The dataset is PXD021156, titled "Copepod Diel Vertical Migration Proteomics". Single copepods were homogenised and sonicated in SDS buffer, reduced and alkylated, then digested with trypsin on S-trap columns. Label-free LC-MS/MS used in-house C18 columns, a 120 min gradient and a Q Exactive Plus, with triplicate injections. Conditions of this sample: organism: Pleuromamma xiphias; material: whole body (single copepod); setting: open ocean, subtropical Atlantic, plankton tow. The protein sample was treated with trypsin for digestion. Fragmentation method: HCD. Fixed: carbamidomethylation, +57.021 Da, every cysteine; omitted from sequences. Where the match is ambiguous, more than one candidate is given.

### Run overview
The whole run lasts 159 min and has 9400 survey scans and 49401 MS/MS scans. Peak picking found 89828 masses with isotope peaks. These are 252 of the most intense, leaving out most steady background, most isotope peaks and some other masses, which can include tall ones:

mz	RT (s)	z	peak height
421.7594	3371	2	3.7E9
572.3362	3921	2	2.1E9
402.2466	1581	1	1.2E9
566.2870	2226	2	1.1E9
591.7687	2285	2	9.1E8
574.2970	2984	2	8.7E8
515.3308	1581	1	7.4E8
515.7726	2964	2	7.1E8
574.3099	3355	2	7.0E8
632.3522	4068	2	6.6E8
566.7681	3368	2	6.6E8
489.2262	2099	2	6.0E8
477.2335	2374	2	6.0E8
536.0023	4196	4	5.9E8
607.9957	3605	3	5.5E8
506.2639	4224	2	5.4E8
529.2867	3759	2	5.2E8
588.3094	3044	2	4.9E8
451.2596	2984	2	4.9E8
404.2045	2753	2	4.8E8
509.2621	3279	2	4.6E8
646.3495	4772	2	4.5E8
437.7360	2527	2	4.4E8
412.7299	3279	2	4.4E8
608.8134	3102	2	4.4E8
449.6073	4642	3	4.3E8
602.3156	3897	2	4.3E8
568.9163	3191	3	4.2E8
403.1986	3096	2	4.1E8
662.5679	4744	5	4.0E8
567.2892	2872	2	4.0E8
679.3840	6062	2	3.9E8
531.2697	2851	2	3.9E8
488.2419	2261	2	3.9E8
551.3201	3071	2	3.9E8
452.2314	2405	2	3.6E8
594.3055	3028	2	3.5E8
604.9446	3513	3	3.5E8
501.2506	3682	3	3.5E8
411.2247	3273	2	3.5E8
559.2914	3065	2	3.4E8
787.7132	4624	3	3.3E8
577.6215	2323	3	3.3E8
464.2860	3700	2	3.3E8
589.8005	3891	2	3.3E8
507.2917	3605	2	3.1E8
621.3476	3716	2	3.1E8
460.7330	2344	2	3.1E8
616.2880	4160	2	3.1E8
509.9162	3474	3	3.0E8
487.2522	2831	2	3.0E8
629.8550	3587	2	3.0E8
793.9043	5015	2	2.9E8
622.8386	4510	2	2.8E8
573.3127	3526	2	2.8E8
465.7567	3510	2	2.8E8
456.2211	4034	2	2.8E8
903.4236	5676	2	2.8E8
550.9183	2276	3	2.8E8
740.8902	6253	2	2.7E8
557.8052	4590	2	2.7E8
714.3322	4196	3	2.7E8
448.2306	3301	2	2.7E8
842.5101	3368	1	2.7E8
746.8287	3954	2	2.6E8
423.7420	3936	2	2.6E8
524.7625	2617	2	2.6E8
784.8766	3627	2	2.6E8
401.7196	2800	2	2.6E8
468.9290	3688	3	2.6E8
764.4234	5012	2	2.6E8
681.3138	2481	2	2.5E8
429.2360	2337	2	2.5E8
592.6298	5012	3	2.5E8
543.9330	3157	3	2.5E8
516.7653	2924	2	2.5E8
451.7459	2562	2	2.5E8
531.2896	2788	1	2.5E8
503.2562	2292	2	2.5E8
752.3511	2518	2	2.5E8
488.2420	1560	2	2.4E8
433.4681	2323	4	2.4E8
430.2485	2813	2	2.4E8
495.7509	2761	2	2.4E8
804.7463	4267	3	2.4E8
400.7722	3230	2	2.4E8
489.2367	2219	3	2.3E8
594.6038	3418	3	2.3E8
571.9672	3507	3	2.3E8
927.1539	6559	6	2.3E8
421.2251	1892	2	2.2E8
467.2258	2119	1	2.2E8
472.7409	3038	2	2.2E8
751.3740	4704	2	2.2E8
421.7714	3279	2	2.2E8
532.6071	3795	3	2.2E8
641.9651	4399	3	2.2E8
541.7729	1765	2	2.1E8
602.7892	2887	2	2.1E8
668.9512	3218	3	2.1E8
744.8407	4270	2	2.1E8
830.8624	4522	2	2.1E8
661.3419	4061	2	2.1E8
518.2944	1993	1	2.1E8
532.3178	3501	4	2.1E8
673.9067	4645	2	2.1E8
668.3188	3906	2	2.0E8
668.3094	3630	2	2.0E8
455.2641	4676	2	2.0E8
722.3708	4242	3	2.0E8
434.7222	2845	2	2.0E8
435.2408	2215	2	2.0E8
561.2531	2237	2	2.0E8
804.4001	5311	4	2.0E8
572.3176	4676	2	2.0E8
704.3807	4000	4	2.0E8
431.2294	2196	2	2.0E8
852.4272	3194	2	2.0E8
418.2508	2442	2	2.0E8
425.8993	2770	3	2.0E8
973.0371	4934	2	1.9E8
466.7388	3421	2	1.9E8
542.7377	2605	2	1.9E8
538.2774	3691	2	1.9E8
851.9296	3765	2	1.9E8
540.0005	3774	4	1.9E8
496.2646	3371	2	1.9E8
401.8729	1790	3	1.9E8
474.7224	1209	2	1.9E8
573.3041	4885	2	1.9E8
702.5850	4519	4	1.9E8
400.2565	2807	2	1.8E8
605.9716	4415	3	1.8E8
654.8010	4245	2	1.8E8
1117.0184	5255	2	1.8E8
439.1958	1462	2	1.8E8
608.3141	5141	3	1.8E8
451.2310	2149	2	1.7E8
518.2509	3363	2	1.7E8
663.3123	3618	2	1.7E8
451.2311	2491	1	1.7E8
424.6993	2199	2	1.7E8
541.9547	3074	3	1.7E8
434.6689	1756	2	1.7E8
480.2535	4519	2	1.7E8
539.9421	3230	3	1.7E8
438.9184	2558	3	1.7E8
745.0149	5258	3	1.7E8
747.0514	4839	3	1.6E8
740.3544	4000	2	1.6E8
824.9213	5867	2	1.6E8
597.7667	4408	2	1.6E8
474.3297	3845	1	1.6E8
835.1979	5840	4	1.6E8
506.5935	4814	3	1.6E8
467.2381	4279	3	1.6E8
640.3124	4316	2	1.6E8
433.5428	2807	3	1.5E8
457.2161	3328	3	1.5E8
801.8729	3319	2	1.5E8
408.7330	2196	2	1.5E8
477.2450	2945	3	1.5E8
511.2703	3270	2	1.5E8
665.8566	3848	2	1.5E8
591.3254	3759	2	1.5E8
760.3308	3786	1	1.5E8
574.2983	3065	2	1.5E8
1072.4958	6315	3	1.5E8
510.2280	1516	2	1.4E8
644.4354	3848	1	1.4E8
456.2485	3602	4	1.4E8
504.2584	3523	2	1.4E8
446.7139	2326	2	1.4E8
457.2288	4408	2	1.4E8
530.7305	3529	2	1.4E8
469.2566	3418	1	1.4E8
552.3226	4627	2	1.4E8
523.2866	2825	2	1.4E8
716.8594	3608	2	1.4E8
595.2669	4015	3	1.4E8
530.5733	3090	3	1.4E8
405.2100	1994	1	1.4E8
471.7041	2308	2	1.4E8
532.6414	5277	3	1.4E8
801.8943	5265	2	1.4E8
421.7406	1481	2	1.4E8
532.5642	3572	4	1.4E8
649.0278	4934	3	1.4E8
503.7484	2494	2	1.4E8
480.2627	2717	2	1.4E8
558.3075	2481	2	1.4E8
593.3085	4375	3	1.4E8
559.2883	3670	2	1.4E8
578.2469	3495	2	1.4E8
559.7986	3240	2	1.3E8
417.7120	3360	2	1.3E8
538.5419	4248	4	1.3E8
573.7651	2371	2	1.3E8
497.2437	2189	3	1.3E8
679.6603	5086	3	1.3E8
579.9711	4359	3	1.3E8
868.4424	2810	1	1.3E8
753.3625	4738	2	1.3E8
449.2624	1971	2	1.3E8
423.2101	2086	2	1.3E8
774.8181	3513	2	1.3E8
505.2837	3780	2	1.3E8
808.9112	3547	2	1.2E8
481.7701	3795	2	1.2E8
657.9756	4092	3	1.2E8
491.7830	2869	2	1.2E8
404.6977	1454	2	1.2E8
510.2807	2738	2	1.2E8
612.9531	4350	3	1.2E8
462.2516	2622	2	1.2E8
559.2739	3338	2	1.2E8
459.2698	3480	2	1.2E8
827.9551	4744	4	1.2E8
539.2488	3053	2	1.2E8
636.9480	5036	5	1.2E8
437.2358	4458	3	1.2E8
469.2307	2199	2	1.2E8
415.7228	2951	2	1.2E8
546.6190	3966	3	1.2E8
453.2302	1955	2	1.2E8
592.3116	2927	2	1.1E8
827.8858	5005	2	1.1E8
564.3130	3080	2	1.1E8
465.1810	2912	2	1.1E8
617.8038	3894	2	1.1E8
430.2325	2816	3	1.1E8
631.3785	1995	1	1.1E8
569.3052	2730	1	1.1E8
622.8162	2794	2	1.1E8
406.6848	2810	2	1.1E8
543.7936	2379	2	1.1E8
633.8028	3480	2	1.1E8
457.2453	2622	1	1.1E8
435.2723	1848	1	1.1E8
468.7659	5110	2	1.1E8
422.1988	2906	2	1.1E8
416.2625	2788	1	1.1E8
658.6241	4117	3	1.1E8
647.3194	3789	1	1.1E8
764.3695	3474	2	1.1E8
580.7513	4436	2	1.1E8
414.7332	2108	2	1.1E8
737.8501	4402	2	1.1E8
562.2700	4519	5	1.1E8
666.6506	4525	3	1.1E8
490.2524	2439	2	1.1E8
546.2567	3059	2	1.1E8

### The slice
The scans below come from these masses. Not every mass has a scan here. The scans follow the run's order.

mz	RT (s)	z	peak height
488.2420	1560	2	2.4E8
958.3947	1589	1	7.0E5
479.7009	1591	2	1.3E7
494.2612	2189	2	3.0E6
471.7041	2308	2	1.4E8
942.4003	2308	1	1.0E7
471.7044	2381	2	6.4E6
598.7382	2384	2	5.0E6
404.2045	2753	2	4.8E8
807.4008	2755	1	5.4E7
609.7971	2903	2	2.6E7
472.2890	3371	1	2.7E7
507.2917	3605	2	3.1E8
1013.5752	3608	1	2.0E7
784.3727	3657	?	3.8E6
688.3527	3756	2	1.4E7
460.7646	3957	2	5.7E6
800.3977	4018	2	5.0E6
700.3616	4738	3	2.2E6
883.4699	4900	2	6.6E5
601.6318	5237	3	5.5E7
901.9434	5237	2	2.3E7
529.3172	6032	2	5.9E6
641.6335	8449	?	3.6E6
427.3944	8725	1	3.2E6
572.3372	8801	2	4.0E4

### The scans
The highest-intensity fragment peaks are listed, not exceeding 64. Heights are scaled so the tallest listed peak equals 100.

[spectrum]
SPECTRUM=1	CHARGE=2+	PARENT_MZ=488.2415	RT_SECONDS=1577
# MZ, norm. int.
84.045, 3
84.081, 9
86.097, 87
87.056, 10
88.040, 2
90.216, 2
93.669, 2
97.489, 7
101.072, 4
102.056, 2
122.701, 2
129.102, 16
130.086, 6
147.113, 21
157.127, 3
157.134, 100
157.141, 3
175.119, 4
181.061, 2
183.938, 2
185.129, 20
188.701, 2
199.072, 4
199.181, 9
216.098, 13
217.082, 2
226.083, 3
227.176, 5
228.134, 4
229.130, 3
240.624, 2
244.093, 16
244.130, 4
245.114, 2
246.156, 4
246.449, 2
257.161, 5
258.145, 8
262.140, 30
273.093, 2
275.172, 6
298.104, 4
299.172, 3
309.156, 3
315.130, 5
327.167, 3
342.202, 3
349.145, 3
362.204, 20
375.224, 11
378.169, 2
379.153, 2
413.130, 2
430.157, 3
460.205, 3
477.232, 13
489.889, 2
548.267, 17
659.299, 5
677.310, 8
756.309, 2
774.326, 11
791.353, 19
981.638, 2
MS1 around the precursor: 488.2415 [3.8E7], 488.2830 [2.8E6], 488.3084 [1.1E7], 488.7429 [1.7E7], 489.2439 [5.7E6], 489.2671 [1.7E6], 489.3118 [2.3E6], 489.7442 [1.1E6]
Plausible peptides:
1. ALNEADSQK, 99%
Explained peaks:
157.13  a2
86.10  Imm-L/I
147.11  y1
362.20  y3
185.13  b2
791.35  y7
548.27  y5
129.10  y1-H2O
244.09  int NE
216.10  int SQ
477.23  y4
774.33  y7-NH3
87.06  Imm-N
84.08  Imm-K-NH3
677.31  y6
258.15  y2-NH3
275.17  y2
130.09  y1-NH3
315.13  int NEA
257.16  y2-H2O
659.30  y6-H2O
228.13  int LN
101.07  Imm-Q
84.05  Imm-E-H2O
430.16  int NEAD
299.17  b3
460.21  y4-NH3
226.08  int NE-H2O
102.06  Imm-E
88.04  Imm-D

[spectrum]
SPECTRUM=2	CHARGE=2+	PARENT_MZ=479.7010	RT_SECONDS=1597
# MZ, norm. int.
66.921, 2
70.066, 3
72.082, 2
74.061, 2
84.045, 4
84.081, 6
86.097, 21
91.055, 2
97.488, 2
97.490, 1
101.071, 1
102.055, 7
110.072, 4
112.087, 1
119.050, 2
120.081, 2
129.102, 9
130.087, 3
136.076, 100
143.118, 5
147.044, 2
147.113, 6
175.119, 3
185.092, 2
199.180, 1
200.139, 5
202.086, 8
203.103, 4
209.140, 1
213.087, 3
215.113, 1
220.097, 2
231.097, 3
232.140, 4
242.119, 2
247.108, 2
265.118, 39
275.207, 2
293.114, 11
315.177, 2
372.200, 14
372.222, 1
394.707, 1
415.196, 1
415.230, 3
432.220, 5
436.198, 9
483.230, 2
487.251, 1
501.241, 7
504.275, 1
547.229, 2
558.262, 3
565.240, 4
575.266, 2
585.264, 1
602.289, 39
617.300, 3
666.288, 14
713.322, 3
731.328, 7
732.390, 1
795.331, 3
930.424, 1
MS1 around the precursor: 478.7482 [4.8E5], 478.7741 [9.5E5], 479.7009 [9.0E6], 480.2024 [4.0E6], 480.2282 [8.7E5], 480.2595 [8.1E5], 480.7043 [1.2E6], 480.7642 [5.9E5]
Plausible peptides:
1. YETEGM[+15.9949]GR, 99%
Explained peaks:
136.08  Imm-Y
602.29  y6-CH4SO
265.12  a2
666.29  y6
372.20  y4-CH4SO
293.11  b2
436.20  y4
501.24  y5-CH4SO
731.33  y7-CH4SO
102.06  Imm-E
565.24  y5
203.10  int ET-CO
232.14  y2
84.05  Imm-E-H2O
795.33  y7
213.09  int ET-H2O
175.12  y1
231.10  int ET
74.06  Imm-T
315.18  y3-CH4SO
547.23  y5-H2O
215.11  y2-NH3
112.09  Imm-R-NH3

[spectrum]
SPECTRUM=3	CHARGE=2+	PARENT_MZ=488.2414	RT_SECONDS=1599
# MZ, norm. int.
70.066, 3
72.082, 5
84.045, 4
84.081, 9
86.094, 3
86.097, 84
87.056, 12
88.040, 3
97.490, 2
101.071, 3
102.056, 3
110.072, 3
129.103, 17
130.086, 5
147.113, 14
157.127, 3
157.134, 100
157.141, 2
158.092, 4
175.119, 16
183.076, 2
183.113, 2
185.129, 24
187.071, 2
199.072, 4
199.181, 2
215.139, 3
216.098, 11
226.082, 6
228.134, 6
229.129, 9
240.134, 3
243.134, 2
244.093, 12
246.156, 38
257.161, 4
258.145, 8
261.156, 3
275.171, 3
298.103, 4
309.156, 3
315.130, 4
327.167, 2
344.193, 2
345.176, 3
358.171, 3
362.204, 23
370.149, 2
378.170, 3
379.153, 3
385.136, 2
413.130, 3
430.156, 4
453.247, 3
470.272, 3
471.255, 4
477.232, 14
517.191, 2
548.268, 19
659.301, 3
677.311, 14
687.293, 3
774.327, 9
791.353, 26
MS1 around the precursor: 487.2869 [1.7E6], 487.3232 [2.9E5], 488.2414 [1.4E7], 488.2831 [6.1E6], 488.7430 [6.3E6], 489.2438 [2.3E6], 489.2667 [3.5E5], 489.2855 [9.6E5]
Same precursor as scan 1 and at about the same time. Recurring here: that scan's b2, y1, y2, y3, y4, y5, y6 and y7.
Plausible peptides:
1. ALNEADSQK, 99%
Explained peaks:
157.13  a2
86.10  Imm-L/I
791.35  y7
185.13  b2
362.20  y3
548.27  y5
129.10  y1-H2O
677.31  y6
147.11  y1
477.23  y4
87.06  Imm-N
244.09  int NE
216.10  int SQ
774.33  y7-NH3
84.08  Imm-K-NH3
258.15  y2-NH3
228.13  int LN
226.08  int NE-H2O
130.09  y1-NH3
315.13  int NEA
84.05  Imm-E-H2O
257.16  y2-H2O
430.16  int NEAD
88.04  Imm-D
101.07  Imm-Q
275.17  y2
102.06  Imm-E
345.18  y3-NH3
659.30  y6-H2O
344.19  y3-H2O
187.07  int AD

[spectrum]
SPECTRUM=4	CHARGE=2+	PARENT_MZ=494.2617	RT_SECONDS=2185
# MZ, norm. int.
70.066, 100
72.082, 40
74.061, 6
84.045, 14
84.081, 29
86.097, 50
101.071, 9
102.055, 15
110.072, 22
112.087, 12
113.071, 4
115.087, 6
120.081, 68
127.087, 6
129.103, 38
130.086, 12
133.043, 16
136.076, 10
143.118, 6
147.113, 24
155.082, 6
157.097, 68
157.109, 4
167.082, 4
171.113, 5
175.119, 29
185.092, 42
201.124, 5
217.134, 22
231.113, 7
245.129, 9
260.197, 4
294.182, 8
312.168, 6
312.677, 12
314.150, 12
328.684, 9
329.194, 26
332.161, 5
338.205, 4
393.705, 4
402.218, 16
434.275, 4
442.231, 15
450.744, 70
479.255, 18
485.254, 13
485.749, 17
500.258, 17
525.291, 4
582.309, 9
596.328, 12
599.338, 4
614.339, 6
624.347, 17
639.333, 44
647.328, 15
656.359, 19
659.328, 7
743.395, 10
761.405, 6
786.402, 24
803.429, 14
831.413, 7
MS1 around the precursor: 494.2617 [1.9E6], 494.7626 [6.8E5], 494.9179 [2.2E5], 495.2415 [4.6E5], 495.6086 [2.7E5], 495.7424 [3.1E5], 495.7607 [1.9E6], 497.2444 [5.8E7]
Plausible peptides:
1. SPFGGGRPGR, 85%
Explained peaks:
70.07  Imm-P
450.74  y9²⁺
120.08  Imm-F
157.10  a2
639.33  y7-NH3
185.09  b2
175.12  y1
329.19  y3
786.40  y8-NH3
217.13  int PF-CO
656.36  y7
485.75  precursor-NH3²⁺
402.22  y8²⁺
442.23  y9-NH3²⁺
803.43  y8
485.25  precursor-H2O²⁺
112.09  Imm-R-NH3
314.15  b3-H2O
582.31  y6-NH3
245.13  int PF
328.68  y7²⁺
659.33  b7
127.09  int PG-CO
155.08  int PG
312.17  y3-NH3
332.16  b3
157.11  y1-H2O
599.34  y6
393.71  y8-NH3²⁺
167.08  b2-H2O
525.29  y5-NH3

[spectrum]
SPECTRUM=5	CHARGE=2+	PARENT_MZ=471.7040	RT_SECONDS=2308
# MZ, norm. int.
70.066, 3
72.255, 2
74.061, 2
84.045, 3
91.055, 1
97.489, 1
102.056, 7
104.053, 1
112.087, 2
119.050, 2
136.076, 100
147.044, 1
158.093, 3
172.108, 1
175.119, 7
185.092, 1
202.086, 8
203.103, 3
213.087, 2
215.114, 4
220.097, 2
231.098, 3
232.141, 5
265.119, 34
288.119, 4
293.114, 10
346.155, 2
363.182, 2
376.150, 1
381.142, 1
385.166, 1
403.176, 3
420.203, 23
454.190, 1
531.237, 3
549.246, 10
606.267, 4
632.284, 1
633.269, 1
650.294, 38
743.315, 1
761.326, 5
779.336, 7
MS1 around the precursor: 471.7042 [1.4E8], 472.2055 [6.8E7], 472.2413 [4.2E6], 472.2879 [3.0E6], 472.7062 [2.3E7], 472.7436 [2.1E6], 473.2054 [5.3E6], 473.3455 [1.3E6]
Against scan 2, this peptide measures about 15.99 Da lighter. Recurring here: that scan's b2, y1 and y2. Moved by the same mass: that scan's y4 to 420.20, y5 to 549.25, y6 to 650.29, y7 to 779.34.
Plausible peptides:
1. YETEGMGR, 99%
Explained peaks:
136.08  Imm-Y
650.29  y6
265.12  a2
420.20  y4
549.25  y5
293.11  b2
102.06  Imm-E
779.34  y7
175.12  y1
761.33  y7-H2O
232.14  y2
288.12  int TEG
215.11  y2-NH3
231.10  int ET
158.09  y1-NH3
403.18  y4-NH3
84.05  Imm-E-H2O
203.10  int ET-CO
531.24  y5-H2O
213.09  int ET-H2O
363.18  y3
112.09  Imm-R-NH3
346.16  y3-NH3
74.06  Imm-T
632.28  y6-H2O
104.05  Imm-M
633.27  y6-NH3
376.15  b3-H2O

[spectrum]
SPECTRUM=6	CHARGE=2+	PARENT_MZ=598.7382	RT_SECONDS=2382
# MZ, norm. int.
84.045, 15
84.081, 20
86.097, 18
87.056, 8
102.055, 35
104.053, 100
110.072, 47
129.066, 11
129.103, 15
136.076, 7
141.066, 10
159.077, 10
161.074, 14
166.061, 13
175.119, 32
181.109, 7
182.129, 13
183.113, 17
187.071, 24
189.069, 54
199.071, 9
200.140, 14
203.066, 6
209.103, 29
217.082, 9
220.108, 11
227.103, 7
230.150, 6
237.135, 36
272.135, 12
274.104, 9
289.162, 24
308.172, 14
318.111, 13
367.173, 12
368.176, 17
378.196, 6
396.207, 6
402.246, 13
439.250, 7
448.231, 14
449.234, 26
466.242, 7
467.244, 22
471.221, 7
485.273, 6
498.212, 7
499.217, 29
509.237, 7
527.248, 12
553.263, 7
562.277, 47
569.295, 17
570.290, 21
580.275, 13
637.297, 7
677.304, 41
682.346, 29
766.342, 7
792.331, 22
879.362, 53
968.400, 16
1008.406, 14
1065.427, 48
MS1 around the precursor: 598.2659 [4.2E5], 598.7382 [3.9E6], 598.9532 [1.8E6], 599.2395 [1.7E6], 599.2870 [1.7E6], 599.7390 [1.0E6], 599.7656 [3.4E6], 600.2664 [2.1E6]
Plausible peptides:
1. MGESDDCINR, 99%
Explained peaks:
104.05  Imm-M
189.07  b2
879.36  y7
1065.43  y9
562.28  y4
677.30  y5
102.06  Imm-E
175.12  y1
289.16  y2
187.07  int GE
792.33  y6
86.10  Imm-L/I
84.05  Imm-E-H2O
1008.41  y8
161.07  a2
402.25  y3
318.11  b3
272.14  y2-NH3
159.08  int GE-CO
274.10  int GES
217.08  int ES
199.07  int ES-H2O
87.06  Imm-N
203.07  int SD

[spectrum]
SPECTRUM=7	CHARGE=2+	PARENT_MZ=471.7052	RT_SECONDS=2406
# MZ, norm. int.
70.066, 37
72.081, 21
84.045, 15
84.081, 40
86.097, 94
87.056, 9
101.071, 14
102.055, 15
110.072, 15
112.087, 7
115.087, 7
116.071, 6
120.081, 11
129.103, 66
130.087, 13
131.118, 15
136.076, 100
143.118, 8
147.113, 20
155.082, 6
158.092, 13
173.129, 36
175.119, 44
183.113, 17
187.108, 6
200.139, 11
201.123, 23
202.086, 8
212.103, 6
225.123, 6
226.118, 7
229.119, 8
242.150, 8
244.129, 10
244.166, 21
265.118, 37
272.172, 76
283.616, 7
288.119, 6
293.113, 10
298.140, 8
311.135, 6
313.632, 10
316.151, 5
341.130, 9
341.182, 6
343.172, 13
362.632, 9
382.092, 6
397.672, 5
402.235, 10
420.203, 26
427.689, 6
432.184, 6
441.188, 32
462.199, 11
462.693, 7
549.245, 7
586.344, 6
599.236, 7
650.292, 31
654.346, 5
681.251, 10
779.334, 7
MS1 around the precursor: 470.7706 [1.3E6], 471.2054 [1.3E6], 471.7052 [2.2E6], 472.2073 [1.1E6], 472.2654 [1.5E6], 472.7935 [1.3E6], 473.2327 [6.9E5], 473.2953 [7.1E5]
Same precursor as scan 5, but 2 min later. Recurring here: that scan's b2, y1, y4, y5, y6 and y7.
Plausible peptides:
1. YETEGMGR, 98%
Explained peaks:
136.08  Imm-Y
175.12  y1
265.12  a2
650.29  y6
420.20  y4
84.05  Imm-E-H2O
102.06  Imm-E
158.09  y1-NH3
293.11  b2
112.09  Imm-R-NH3
462.69  precursor-H2O²⁺
549.25  y5
779.33  y7
288.12  int TEG

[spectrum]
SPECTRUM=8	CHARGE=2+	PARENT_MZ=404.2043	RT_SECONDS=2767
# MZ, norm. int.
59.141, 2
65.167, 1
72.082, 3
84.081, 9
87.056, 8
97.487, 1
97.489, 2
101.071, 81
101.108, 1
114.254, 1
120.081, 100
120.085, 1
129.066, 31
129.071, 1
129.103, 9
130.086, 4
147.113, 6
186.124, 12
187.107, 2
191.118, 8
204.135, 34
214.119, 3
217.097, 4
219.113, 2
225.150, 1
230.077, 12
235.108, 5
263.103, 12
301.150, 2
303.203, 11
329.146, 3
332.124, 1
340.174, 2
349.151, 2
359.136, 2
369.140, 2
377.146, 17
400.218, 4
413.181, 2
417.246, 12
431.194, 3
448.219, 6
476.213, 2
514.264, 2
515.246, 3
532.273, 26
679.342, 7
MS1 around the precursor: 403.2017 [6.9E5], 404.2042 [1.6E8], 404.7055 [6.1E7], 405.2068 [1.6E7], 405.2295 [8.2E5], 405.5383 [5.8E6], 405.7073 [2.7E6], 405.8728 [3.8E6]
Plausible peptides:
1. GAFDNVGK, 95%
Explained peaks:
120.08  Imm-F
101.07  a2
204.14  y2
129.07  b2
532.27  y5
377.15  int FDN
230.08  int DN
263.10  int FD
186.12  y2-H2O
417.25  y4
303.20  y3
129.10  y1-H2O
84.08  Imm-K-NH3
87.06  Imm-N
191.12  int AF-CO
679.34  y6
147.11  y1
235.11  int FD-CO
400.22  y4-NH3
130.09  y1-NH3
515.25  y5-NH3
72.08  Imm-V
329.15  int DNV
214.12  int NV
340.17  y6²⁺
219.11  int AF
476.21  int FDNV
187.11  y2-NH3
514.26  y5-H2O
101.11  Imm-K

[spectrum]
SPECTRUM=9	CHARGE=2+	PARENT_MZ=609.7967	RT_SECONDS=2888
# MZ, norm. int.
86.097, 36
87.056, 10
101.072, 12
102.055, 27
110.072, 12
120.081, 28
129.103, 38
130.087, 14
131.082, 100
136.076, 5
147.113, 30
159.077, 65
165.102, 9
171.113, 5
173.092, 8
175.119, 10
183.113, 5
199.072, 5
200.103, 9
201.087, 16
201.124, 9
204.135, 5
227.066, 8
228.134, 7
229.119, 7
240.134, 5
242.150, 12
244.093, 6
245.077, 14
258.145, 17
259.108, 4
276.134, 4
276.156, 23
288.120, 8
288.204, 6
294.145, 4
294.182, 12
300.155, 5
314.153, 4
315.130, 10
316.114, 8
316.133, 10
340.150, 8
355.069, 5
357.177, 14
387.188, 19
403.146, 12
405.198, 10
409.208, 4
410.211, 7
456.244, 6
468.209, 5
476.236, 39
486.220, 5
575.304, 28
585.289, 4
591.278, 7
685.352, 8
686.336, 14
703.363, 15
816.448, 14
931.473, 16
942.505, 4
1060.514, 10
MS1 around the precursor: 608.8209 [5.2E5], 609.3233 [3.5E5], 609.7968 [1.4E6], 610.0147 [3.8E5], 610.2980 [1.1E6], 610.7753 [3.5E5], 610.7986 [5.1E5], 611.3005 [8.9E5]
Plausible peptides: no reliable match

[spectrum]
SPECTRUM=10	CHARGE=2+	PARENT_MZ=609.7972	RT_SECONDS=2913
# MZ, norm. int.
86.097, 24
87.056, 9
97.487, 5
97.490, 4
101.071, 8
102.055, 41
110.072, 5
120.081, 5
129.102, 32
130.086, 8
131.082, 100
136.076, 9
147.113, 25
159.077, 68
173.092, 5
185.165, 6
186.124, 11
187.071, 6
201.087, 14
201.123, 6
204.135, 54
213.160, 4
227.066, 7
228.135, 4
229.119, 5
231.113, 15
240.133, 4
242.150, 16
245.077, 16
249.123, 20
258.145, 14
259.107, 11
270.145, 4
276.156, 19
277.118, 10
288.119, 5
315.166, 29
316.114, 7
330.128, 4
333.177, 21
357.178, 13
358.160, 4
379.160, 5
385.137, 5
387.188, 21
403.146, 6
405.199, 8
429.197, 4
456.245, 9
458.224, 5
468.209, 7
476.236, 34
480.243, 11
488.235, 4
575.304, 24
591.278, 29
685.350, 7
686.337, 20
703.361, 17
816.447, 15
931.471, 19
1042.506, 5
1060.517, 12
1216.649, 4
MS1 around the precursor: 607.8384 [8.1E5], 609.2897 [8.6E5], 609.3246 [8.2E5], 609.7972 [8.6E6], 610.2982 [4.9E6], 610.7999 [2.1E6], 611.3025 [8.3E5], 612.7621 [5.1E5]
Plausible peptides: none found

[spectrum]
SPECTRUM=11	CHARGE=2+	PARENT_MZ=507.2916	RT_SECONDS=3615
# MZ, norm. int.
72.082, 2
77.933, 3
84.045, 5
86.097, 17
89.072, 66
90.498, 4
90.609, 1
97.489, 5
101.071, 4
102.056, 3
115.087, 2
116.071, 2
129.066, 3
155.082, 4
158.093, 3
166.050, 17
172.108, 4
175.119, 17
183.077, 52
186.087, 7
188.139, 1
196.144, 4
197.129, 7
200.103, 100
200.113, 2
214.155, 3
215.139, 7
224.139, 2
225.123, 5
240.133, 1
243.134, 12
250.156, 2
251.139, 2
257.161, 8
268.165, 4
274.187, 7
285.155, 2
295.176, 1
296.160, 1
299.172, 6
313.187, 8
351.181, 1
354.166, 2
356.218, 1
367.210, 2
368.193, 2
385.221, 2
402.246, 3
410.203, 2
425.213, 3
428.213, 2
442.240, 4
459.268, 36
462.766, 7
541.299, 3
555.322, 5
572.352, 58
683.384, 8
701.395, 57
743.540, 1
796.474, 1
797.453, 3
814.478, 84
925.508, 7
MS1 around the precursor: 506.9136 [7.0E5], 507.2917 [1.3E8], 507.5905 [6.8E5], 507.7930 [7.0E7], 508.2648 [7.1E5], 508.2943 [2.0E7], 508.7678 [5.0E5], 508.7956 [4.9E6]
Plausible peptides:
1. AQLELGQVR, 99%
Explained peaks:
200.10  b2
814.48  y7
572.35  y5
701.40  y6
183.08  b2-NH3
459.27  y4
86.10  Imm-L/I
175.12  y1
243.13  int LE
683.38  y6-H2O
257.16  y2-NH3
313.19  b3
462.77  y8-H2O²⁺
215.14  int LE-CO
186.09  int GQ
925.51  y8-NH3
274.19  y2
299.17  int LGQ
84.05  Imm-E-H2O
225.12  int LE-H2O
442.24  y4-NH3
172.11  a2
101.07  Imm-Q
102.06  Imm-E
797.45  y7-NH3
158.09  y1-NH3
402.25  y3
72.08  Imm-V
428.21  int ELGQ
285.16  int GQV
385.22  y3-NH3
296.16  b3-NH3
295.18  b3-H2O
796.47  y7-H2O
356.22  int LEL

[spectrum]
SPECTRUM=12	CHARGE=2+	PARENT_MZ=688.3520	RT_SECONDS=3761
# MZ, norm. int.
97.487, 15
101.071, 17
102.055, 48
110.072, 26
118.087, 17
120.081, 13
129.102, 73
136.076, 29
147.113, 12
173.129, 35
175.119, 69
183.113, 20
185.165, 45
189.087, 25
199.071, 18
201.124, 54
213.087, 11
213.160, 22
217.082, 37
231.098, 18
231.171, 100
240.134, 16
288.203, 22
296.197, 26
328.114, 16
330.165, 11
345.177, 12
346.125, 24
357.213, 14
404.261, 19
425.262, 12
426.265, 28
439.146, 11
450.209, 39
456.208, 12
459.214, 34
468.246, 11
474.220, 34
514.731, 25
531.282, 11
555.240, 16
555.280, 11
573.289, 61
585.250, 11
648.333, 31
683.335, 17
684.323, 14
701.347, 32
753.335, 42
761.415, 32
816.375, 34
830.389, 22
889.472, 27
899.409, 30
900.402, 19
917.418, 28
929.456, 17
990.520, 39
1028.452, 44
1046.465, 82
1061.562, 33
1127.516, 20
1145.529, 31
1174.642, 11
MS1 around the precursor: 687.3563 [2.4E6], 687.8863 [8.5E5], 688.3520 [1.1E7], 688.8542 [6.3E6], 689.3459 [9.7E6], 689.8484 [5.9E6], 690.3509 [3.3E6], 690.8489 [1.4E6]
Plausible peptides: unknown

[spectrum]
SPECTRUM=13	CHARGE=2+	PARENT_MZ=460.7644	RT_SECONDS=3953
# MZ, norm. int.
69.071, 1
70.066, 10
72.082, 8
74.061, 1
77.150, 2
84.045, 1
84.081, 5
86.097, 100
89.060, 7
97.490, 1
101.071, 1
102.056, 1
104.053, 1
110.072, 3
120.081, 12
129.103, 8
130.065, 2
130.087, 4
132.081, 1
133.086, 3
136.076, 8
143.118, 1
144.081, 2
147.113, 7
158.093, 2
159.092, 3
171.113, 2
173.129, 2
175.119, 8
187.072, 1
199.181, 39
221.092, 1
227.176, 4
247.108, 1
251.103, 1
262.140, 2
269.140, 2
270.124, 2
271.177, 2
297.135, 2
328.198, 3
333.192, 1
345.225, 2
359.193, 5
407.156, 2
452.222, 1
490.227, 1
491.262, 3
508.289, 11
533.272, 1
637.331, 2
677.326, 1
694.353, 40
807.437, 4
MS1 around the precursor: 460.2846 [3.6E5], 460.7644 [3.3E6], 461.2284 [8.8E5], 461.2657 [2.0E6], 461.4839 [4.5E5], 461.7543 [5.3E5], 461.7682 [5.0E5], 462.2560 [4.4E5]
Plausible peptides:
1. LLGEYGLR, 60%
2. IIGEYGLR, 15%
3. LIGEYGLR, 15%
Explained peaks for the leading candidate:
86.10  Imm-L/I
694.35  y6
199.18  a2
508.29  y4
175.12  y1
136.08  Imm-Y
227.18  b2
807.44  y7
491.26  y4-NH3
328.20  y3-NH3
158.09  y1-NH3
637.33  y5
345.23  y3
271.18  y2-NH3
407.16  int GEYG
171.11  int LG
84.05  Imm-E-H2O
143.12  int LG-CO
221.09  int YG
187.07  int GE
102.06  Imm-E
677.33  y6-NH3

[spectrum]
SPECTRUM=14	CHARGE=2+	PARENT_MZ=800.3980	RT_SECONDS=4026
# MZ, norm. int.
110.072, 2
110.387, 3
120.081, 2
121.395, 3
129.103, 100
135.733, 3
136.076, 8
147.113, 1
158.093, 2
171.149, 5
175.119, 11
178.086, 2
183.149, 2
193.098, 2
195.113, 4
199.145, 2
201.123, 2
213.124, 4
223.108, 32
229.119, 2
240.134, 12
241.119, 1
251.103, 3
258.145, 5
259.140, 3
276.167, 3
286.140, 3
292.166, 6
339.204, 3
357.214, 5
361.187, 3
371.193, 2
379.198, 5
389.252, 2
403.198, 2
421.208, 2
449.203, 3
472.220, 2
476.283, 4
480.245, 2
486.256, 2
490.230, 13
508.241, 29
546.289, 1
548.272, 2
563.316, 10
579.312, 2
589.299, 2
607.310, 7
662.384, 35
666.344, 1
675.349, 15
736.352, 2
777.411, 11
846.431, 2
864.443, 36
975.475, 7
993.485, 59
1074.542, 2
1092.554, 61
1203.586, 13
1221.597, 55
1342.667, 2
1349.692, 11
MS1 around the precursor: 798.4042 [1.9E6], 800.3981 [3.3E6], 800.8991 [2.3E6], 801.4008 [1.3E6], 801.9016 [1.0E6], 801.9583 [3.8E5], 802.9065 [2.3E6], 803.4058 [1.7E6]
Plausible peptides: no reliable match

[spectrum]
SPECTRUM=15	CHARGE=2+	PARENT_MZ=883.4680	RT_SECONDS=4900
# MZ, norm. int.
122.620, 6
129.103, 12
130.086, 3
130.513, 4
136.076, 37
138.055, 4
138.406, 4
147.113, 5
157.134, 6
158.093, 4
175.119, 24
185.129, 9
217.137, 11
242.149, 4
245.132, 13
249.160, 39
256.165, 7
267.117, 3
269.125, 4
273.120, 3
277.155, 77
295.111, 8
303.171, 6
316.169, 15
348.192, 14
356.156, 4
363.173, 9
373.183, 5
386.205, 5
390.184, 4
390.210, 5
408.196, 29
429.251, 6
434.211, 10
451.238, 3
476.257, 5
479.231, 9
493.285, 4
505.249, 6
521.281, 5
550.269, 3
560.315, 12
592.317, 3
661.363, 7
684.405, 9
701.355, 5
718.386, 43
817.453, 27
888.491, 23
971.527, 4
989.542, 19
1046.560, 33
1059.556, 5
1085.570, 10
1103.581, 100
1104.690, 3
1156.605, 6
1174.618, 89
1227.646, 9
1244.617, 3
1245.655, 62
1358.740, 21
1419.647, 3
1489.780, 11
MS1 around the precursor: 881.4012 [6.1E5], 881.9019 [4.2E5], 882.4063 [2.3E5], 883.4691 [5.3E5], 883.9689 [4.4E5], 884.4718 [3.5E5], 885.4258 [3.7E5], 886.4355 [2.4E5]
Plausible peptides:
1. LYMLAAGGTAVGTGLNTR, 99%
Explained peaks:
1103.58  y12
1174.62  y13
277.16  b2
1245.66  y14
718.39  y7
249.16  a2
136.08  Imm-Y
1046.56  y11
408.20  b3
817.45  y8
175.12  y1
888.49  y9
1358.74  y15
989.54  y10
316.17  int MLA
245.13  int ML
560.32  y5
217.14  int ML-CO
1489.78  y16
1085.57  y12-H2O
185.13  int LA
1227.65  y14-H2O
479.23  int YMLA
295.11  int YM
661.36  y6
256.17  int LAA
1156.61  y13-H2O
157.13  int LA-CO
390.21  y3
373.18  y3-NH3
701.36  y7-NH3
521.28  b4
386.21  int TGLN
390.18  b3-H2O
158.09  y1-NH3
971.53  y10-H2O
493.29  a4
267.12  int YM-CO
592.32  b5

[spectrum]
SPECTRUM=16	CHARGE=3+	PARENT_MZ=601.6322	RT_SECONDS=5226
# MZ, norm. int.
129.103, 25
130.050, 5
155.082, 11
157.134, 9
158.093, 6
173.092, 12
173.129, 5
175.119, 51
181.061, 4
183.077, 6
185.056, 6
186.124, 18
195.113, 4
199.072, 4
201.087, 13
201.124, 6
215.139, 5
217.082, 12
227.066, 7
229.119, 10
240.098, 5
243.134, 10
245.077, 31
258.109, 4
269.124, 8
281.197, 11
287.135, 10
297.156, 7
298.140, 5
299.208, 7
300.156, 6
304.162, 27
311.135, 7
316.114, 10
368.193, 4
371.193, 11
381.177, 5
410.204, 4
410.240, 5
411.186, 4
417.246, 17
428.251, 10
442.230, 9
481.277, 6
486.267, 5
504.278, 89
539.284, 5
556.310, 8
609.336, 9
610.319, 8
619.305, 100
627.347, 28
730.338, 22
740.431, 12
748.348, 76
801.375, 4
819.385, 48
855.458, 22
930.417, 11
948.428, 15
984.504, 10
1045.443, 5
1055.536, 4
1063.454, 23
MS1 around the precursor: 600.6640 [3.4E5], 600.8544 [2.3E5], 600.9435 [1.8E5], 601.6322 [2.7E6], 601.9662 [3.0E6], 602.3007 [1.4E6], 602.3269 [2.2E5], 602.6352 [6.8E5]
Plausible peptides:
1. GKLEQALDEAEDSLER, 99%
Explained peaks:
619.31  y5
504.28  y4
748.35  y6
175.12  y1
819.39  y7
245.08  int DE
627.35  b6
304.16  y2
1063.45  y9
855.46  b8
730.34  y6-H2O
186.12  b2
417.25  y3
948.43  y8
201.09  int EA
217.08  int DE-CO
740.43  b7
173.09  int EA-CO
281.20  b3-H2O
930.42  y8-H2O
371.19  int LEQ
287.14  y2-NH3
316.11  int DEA
243.13  int LE
229.12  int LD
984.50  b9
428.25  b4
609.34  b6-H2O
442.23  int LEQA
556.31  b5
610.32  b6-NH3
227.07  int DE-H2O
299.21  b3
201.12  int SL
300.16  int ALD
183.08  int EA-H2O
158.09  y1-NH3
240.10  int EQ-H2O
173.13  int SL-CO
410.24  b4-H2O
1045.44  y9-H2O
215.14  int LE-CO
486.27  y4-H2O
539.28  b5-NH3
801.38  y7-H2O
258.11  int EQ
1055.54  b10

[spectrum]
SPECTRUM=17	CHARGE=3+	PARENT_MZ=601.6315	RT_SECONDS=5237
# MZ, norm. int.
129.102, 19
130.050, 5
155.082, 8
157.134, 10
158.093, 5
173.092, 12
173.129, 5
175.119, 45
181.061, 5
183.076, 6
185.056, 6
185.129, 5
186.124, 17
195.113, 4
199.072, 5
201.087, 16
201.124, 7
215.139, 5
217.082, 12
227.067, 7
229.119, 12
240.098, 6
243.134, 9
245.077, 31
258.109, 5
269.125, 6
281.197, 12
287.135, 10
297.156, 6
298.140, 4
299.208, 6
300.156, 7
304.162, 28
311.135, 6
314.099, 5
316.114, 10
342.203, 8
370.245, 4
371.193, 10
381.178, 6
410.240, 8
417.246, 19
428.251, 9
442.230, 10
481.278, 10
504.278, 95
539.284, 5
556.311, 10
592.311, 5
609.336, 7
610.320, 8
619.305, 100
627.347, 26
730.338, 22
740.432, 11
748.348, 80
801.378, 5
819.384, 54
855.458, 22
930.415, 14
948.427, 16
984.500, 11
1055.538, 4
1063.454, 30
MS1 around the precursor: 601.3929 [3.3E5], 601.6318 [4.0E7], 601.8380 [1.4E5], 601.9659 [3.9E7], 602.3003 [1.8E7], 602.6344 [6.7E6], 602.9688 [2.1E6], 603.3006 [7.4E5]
Same precursor as scan 16 and at about the same time. The peaks in common include scan 16's y2, y3, y4, y5, y6, y7, y8 and y9.
Plausible peptides:
1. GKLEQALDEAEDSLER, 99%
Explained peaks:
619.31  y5
504.28  y4
748.35  y6
819.38  y7
175.12  y1
245.08  int DE
1063.45  y9
304.16  y2
627.35  b6
855.46  b8
730.34  y6-H2O
417.25  y3
186.12  b2
201.09  int EA
948.43  y8
930.42  y8-H2O
217.08  int DE-CO
281.20  b3-H2O
229.12  int LD
173.09  int EA-CO
740.43  b7
984.50  b9
287.14  y2-NH3
371.19  int LEQ
157.13  int AL-CO
316.11  int DEA
442.23  int LEQA
556.31  b5
243.13  int LE
428.25  b4
410.24  b4-H2O
610.32  b6-NH3
201.12  int SL
609.34  b6-H2O
300.16  int ALD
227.07  int DE-H2O
183.08  int EA-H2O
240.10  int EQ-H2O
299.21  b3
185.13  int AL
801.38  y7-H2O
539.28  b5-NH3
173.13  int SL-CO
158.09  y1-NH3
215.14  int LE-CO
258.11  int EQ
1055.54  b10

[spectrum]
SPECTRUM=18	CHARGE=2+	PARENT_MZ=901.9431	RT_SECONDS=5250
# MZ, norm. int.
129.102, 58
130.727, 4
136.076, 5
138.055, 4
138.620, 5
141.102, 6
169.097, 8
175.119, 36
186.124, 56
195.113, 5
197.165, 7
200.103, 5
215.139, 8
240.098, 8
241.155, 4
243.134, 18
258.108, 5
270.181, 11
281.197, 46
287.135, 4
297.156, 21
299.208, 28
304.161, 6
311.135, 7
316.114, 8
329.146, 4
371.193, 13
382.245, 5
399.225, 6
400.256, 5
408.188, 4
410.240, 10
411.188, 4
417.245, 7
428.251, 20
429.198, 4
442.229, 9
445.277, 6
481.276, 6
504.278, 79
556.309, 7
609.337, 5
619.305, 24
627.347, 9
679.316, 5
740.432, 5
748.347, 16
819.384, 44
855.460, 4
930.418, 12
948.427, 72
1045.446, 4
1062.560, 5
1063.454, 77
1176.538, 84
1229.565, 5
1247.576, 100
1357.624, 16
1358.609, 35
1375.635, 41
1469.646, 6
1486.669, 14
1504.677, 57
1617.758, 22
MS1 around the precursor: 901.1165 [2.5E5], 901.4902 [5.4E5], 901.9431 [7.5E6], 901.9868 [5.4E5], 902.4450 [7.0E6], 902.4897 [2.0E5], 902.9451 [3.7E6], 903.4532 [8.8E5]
The same neutral mass as scan 17, at another charge and at about the same time. Recurring here: that scan's y2, y3, y4, y5, y6, y7, y8 and y9.
Plausible peptides:
1. GKLEQALDEAEDSLER, 99%
Explained peaks:
1247.58  y11
1176.54  y10
504.28  y4
1063.45  y9
948.43  y8
1504.68  y13
186.12  b2
281.20  b3-H2O
819.38  y7
1375.64  y12
175.12  y1
1358.61  y12-NH3
299.21  b3
619.31  y5
1617.76  y14
428.25  b4
243.13  int LE
748.35  y6
1357.62  y12-H2O
1486.67  y13-H2O
371.19  int LEQ
930.42  y8-H2O
410.24  b4-H2O
442.23  int LEQA
627.35  b6
215.14  int LE-CO
169.10  b2-NH3
316.11  int DEA
240.10  int EQ-H2O
556.31  b5
311.14  int EQA-H2O
417.25  y3
304.16  y2
740.43  b7
200.10  int QA
679.32  y12-H2O²⁺
258.11  int EQ
400.26  a4
1229.57  y11-H2O
609.34  b6-H2O
855.46  b8
1045.45  y9-H2O
329.15  int EQA
429.20  int ALDE
287.14  y2-NH3

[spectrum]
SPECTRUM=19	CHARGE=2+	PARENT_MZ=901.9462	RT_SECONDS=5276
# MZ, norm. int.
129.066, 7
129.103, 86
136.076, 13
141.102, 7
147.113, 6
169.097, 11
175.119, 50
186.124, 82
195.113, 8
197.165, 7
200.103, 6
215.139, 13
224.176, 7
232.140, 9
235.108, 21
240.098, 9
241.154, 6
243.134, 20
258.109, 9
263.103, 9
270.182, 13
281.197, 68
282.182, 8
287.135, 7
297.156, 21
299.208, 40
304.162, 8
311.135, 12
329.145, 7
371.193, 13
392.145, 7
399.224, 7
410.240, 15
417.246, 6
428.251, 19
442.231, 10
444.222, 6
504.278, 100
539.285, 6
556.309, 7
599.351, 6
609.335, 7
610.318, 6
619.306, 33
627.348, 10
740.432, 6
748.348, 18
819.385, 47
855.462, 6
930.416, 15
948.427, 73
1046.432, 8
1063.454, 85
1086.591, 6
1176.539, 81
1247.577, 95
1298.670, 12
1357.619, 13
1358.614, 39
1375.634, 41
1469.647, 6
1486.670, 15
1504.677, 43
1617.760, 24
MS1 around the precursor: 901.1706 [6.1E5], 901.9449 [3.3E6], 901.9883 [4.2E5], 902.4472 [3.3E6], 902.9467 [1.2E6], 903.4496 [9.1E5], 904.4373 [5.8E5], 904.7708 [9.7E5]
Same neutral mass as scan 16, in a different charge state. Recurring here: scan 16's y2, y3, y4, y5, y6, y7, y8 and y9.
Plausible peptides:
1. GKLEQALDEAEDSLER, 99%
Explained peaks:
504.28  y4
1247.58  y11
1063.45  y9
186.12  b2
1176.54  y10
948.43  y8
281.20  b3-H2O
175.12  y1
819.39  y7
1504.68  y13
1375.63  y12
299.21  b3
1358.61  y12-NH3
619.31  y5
1617.76  y14
243.13  int LE
428.25  b4
748.35  y6
930.42  y8-H2O
1486.67  y13-H2O
410.24  b4-H2O
1357.62  y12-H2O
371.19  int LEQ
215.14  int LE-CO
311.14  int EQA-H2O
169.10  b2-NH3
442.23  int LEQA
627.35  b6
240.10  int EQ-H2O
258.11  int EQ
1046.43  y9-NH3
282.18  b3-NH3
304.16  y2
609.34  b6-H2O
556.31  b5
329.15  int EQA
287.14  y2-NH3
417.25  y3
539.29  b5-NH3
599.35  a6
740.43  b7
200.10  int QA
610.32  b6-NH3
855.46  b8

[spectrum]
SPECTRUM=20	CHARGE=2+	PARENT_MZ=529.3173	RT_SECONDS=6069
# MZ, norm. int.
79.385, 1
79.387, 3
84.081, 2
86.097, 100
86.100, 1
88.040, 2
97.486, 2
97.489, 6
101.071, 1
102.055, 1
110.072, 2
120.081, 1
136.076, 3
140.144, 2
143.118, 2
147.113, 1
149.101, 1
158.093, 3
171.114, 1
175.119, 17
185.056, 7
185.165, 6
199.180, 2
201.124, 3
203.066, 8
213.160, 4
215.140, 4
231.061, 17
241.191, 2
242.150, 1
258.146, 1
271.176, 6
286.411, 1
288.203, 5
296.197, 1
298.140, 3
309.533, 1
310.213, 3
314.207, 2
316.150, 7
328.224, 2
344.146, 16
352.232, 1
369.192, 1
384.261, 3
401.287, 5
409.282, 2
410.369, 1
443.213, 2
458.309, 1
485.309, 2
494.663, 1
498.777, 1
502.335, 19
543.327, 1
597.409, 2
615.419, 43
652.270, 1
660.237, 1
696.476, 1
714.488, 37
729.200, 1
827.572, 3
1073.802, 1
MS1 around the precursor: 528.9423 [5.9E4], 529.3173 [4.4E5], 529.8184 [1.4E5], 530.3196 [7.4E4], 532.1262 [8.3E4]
Plausible peptides:
1. DDIVTLLIR, 80%
2. DDIVLTLIR, 10%
Explained peaks for the leading candidate:
86.10  Imm-L/I
615.42  y5
714.49  y6
231.06  b2
175.12  y1
344.15  b3
203.07  a2
316.15  a3
185.17  int IV-CO
271.18  y2-NH3
401.29  y3
288.20  y2
213.16  int IV
215.14  int TL
384.26  y3-NH3
310.21  int TLL-H2O
158.09  y1-NH3
827.57  y7
201.12  int VT
314.21  int IVT
443.21  b4
88.04  a1
328.22  int TLL
597.41  y5-H2O
696.48  y6-H2O
296.20  int IVT-H2O

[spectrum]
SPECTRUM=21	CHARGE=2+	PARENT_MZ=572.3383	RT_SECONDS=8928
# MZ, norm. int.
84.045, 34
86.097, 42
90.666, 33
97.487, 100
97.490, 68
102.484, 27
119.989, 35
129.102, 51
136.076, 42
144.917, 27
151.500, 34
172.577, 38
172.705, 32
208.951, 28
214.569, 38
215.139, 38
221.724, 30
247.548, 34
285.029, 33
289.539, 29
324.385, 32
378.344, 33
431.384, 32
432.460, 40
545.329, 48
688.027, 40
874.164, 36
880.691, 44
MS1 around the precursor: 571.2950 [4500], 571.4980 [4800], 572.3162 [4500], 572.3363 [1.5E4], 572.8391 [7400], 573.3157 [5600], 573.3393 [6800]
Plausible peptides: none found

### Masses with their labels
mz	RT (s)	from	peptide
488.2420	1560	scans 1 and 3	ALNEADSQK
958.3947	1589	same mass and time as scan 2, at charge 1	YETEGM[+15.9949]GR
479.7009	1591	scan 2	YETEGM[+15.9949]GR
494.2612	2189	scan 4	SPFGGGRPGR
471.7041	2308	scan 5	YETEGMGR
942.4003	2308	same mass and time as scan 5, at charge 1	YETEGMGR
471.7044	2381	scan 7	YETEGMGR
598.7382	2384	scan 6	MGESDDCINR
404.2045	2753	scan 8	GAFDNVGK
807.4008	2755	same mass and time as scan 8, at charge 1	GAFDNVGK
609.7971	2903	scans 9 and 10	unassigned
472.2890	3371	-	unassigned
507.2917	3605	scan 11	AQLELGQVR
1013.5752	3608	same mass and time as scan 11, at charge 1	AQLELGQVR
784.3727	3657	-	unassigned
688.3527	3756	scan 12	unassigned
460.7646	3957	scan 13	LLGEYGLR (I or L uncertain)
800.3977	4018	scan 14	unassigned
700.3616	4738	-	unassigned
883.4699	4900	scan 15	LYMLAAGGTAVGTGLNTR
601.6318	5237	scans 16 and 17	GKLEQALDEAEDSLER
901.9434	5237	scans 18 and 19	GKLEQALDEAEDSLER
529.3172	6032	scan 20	DDIVTLLIR (uncertain)
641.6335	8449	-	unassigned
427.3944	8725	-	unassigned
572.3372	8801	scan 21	unassigned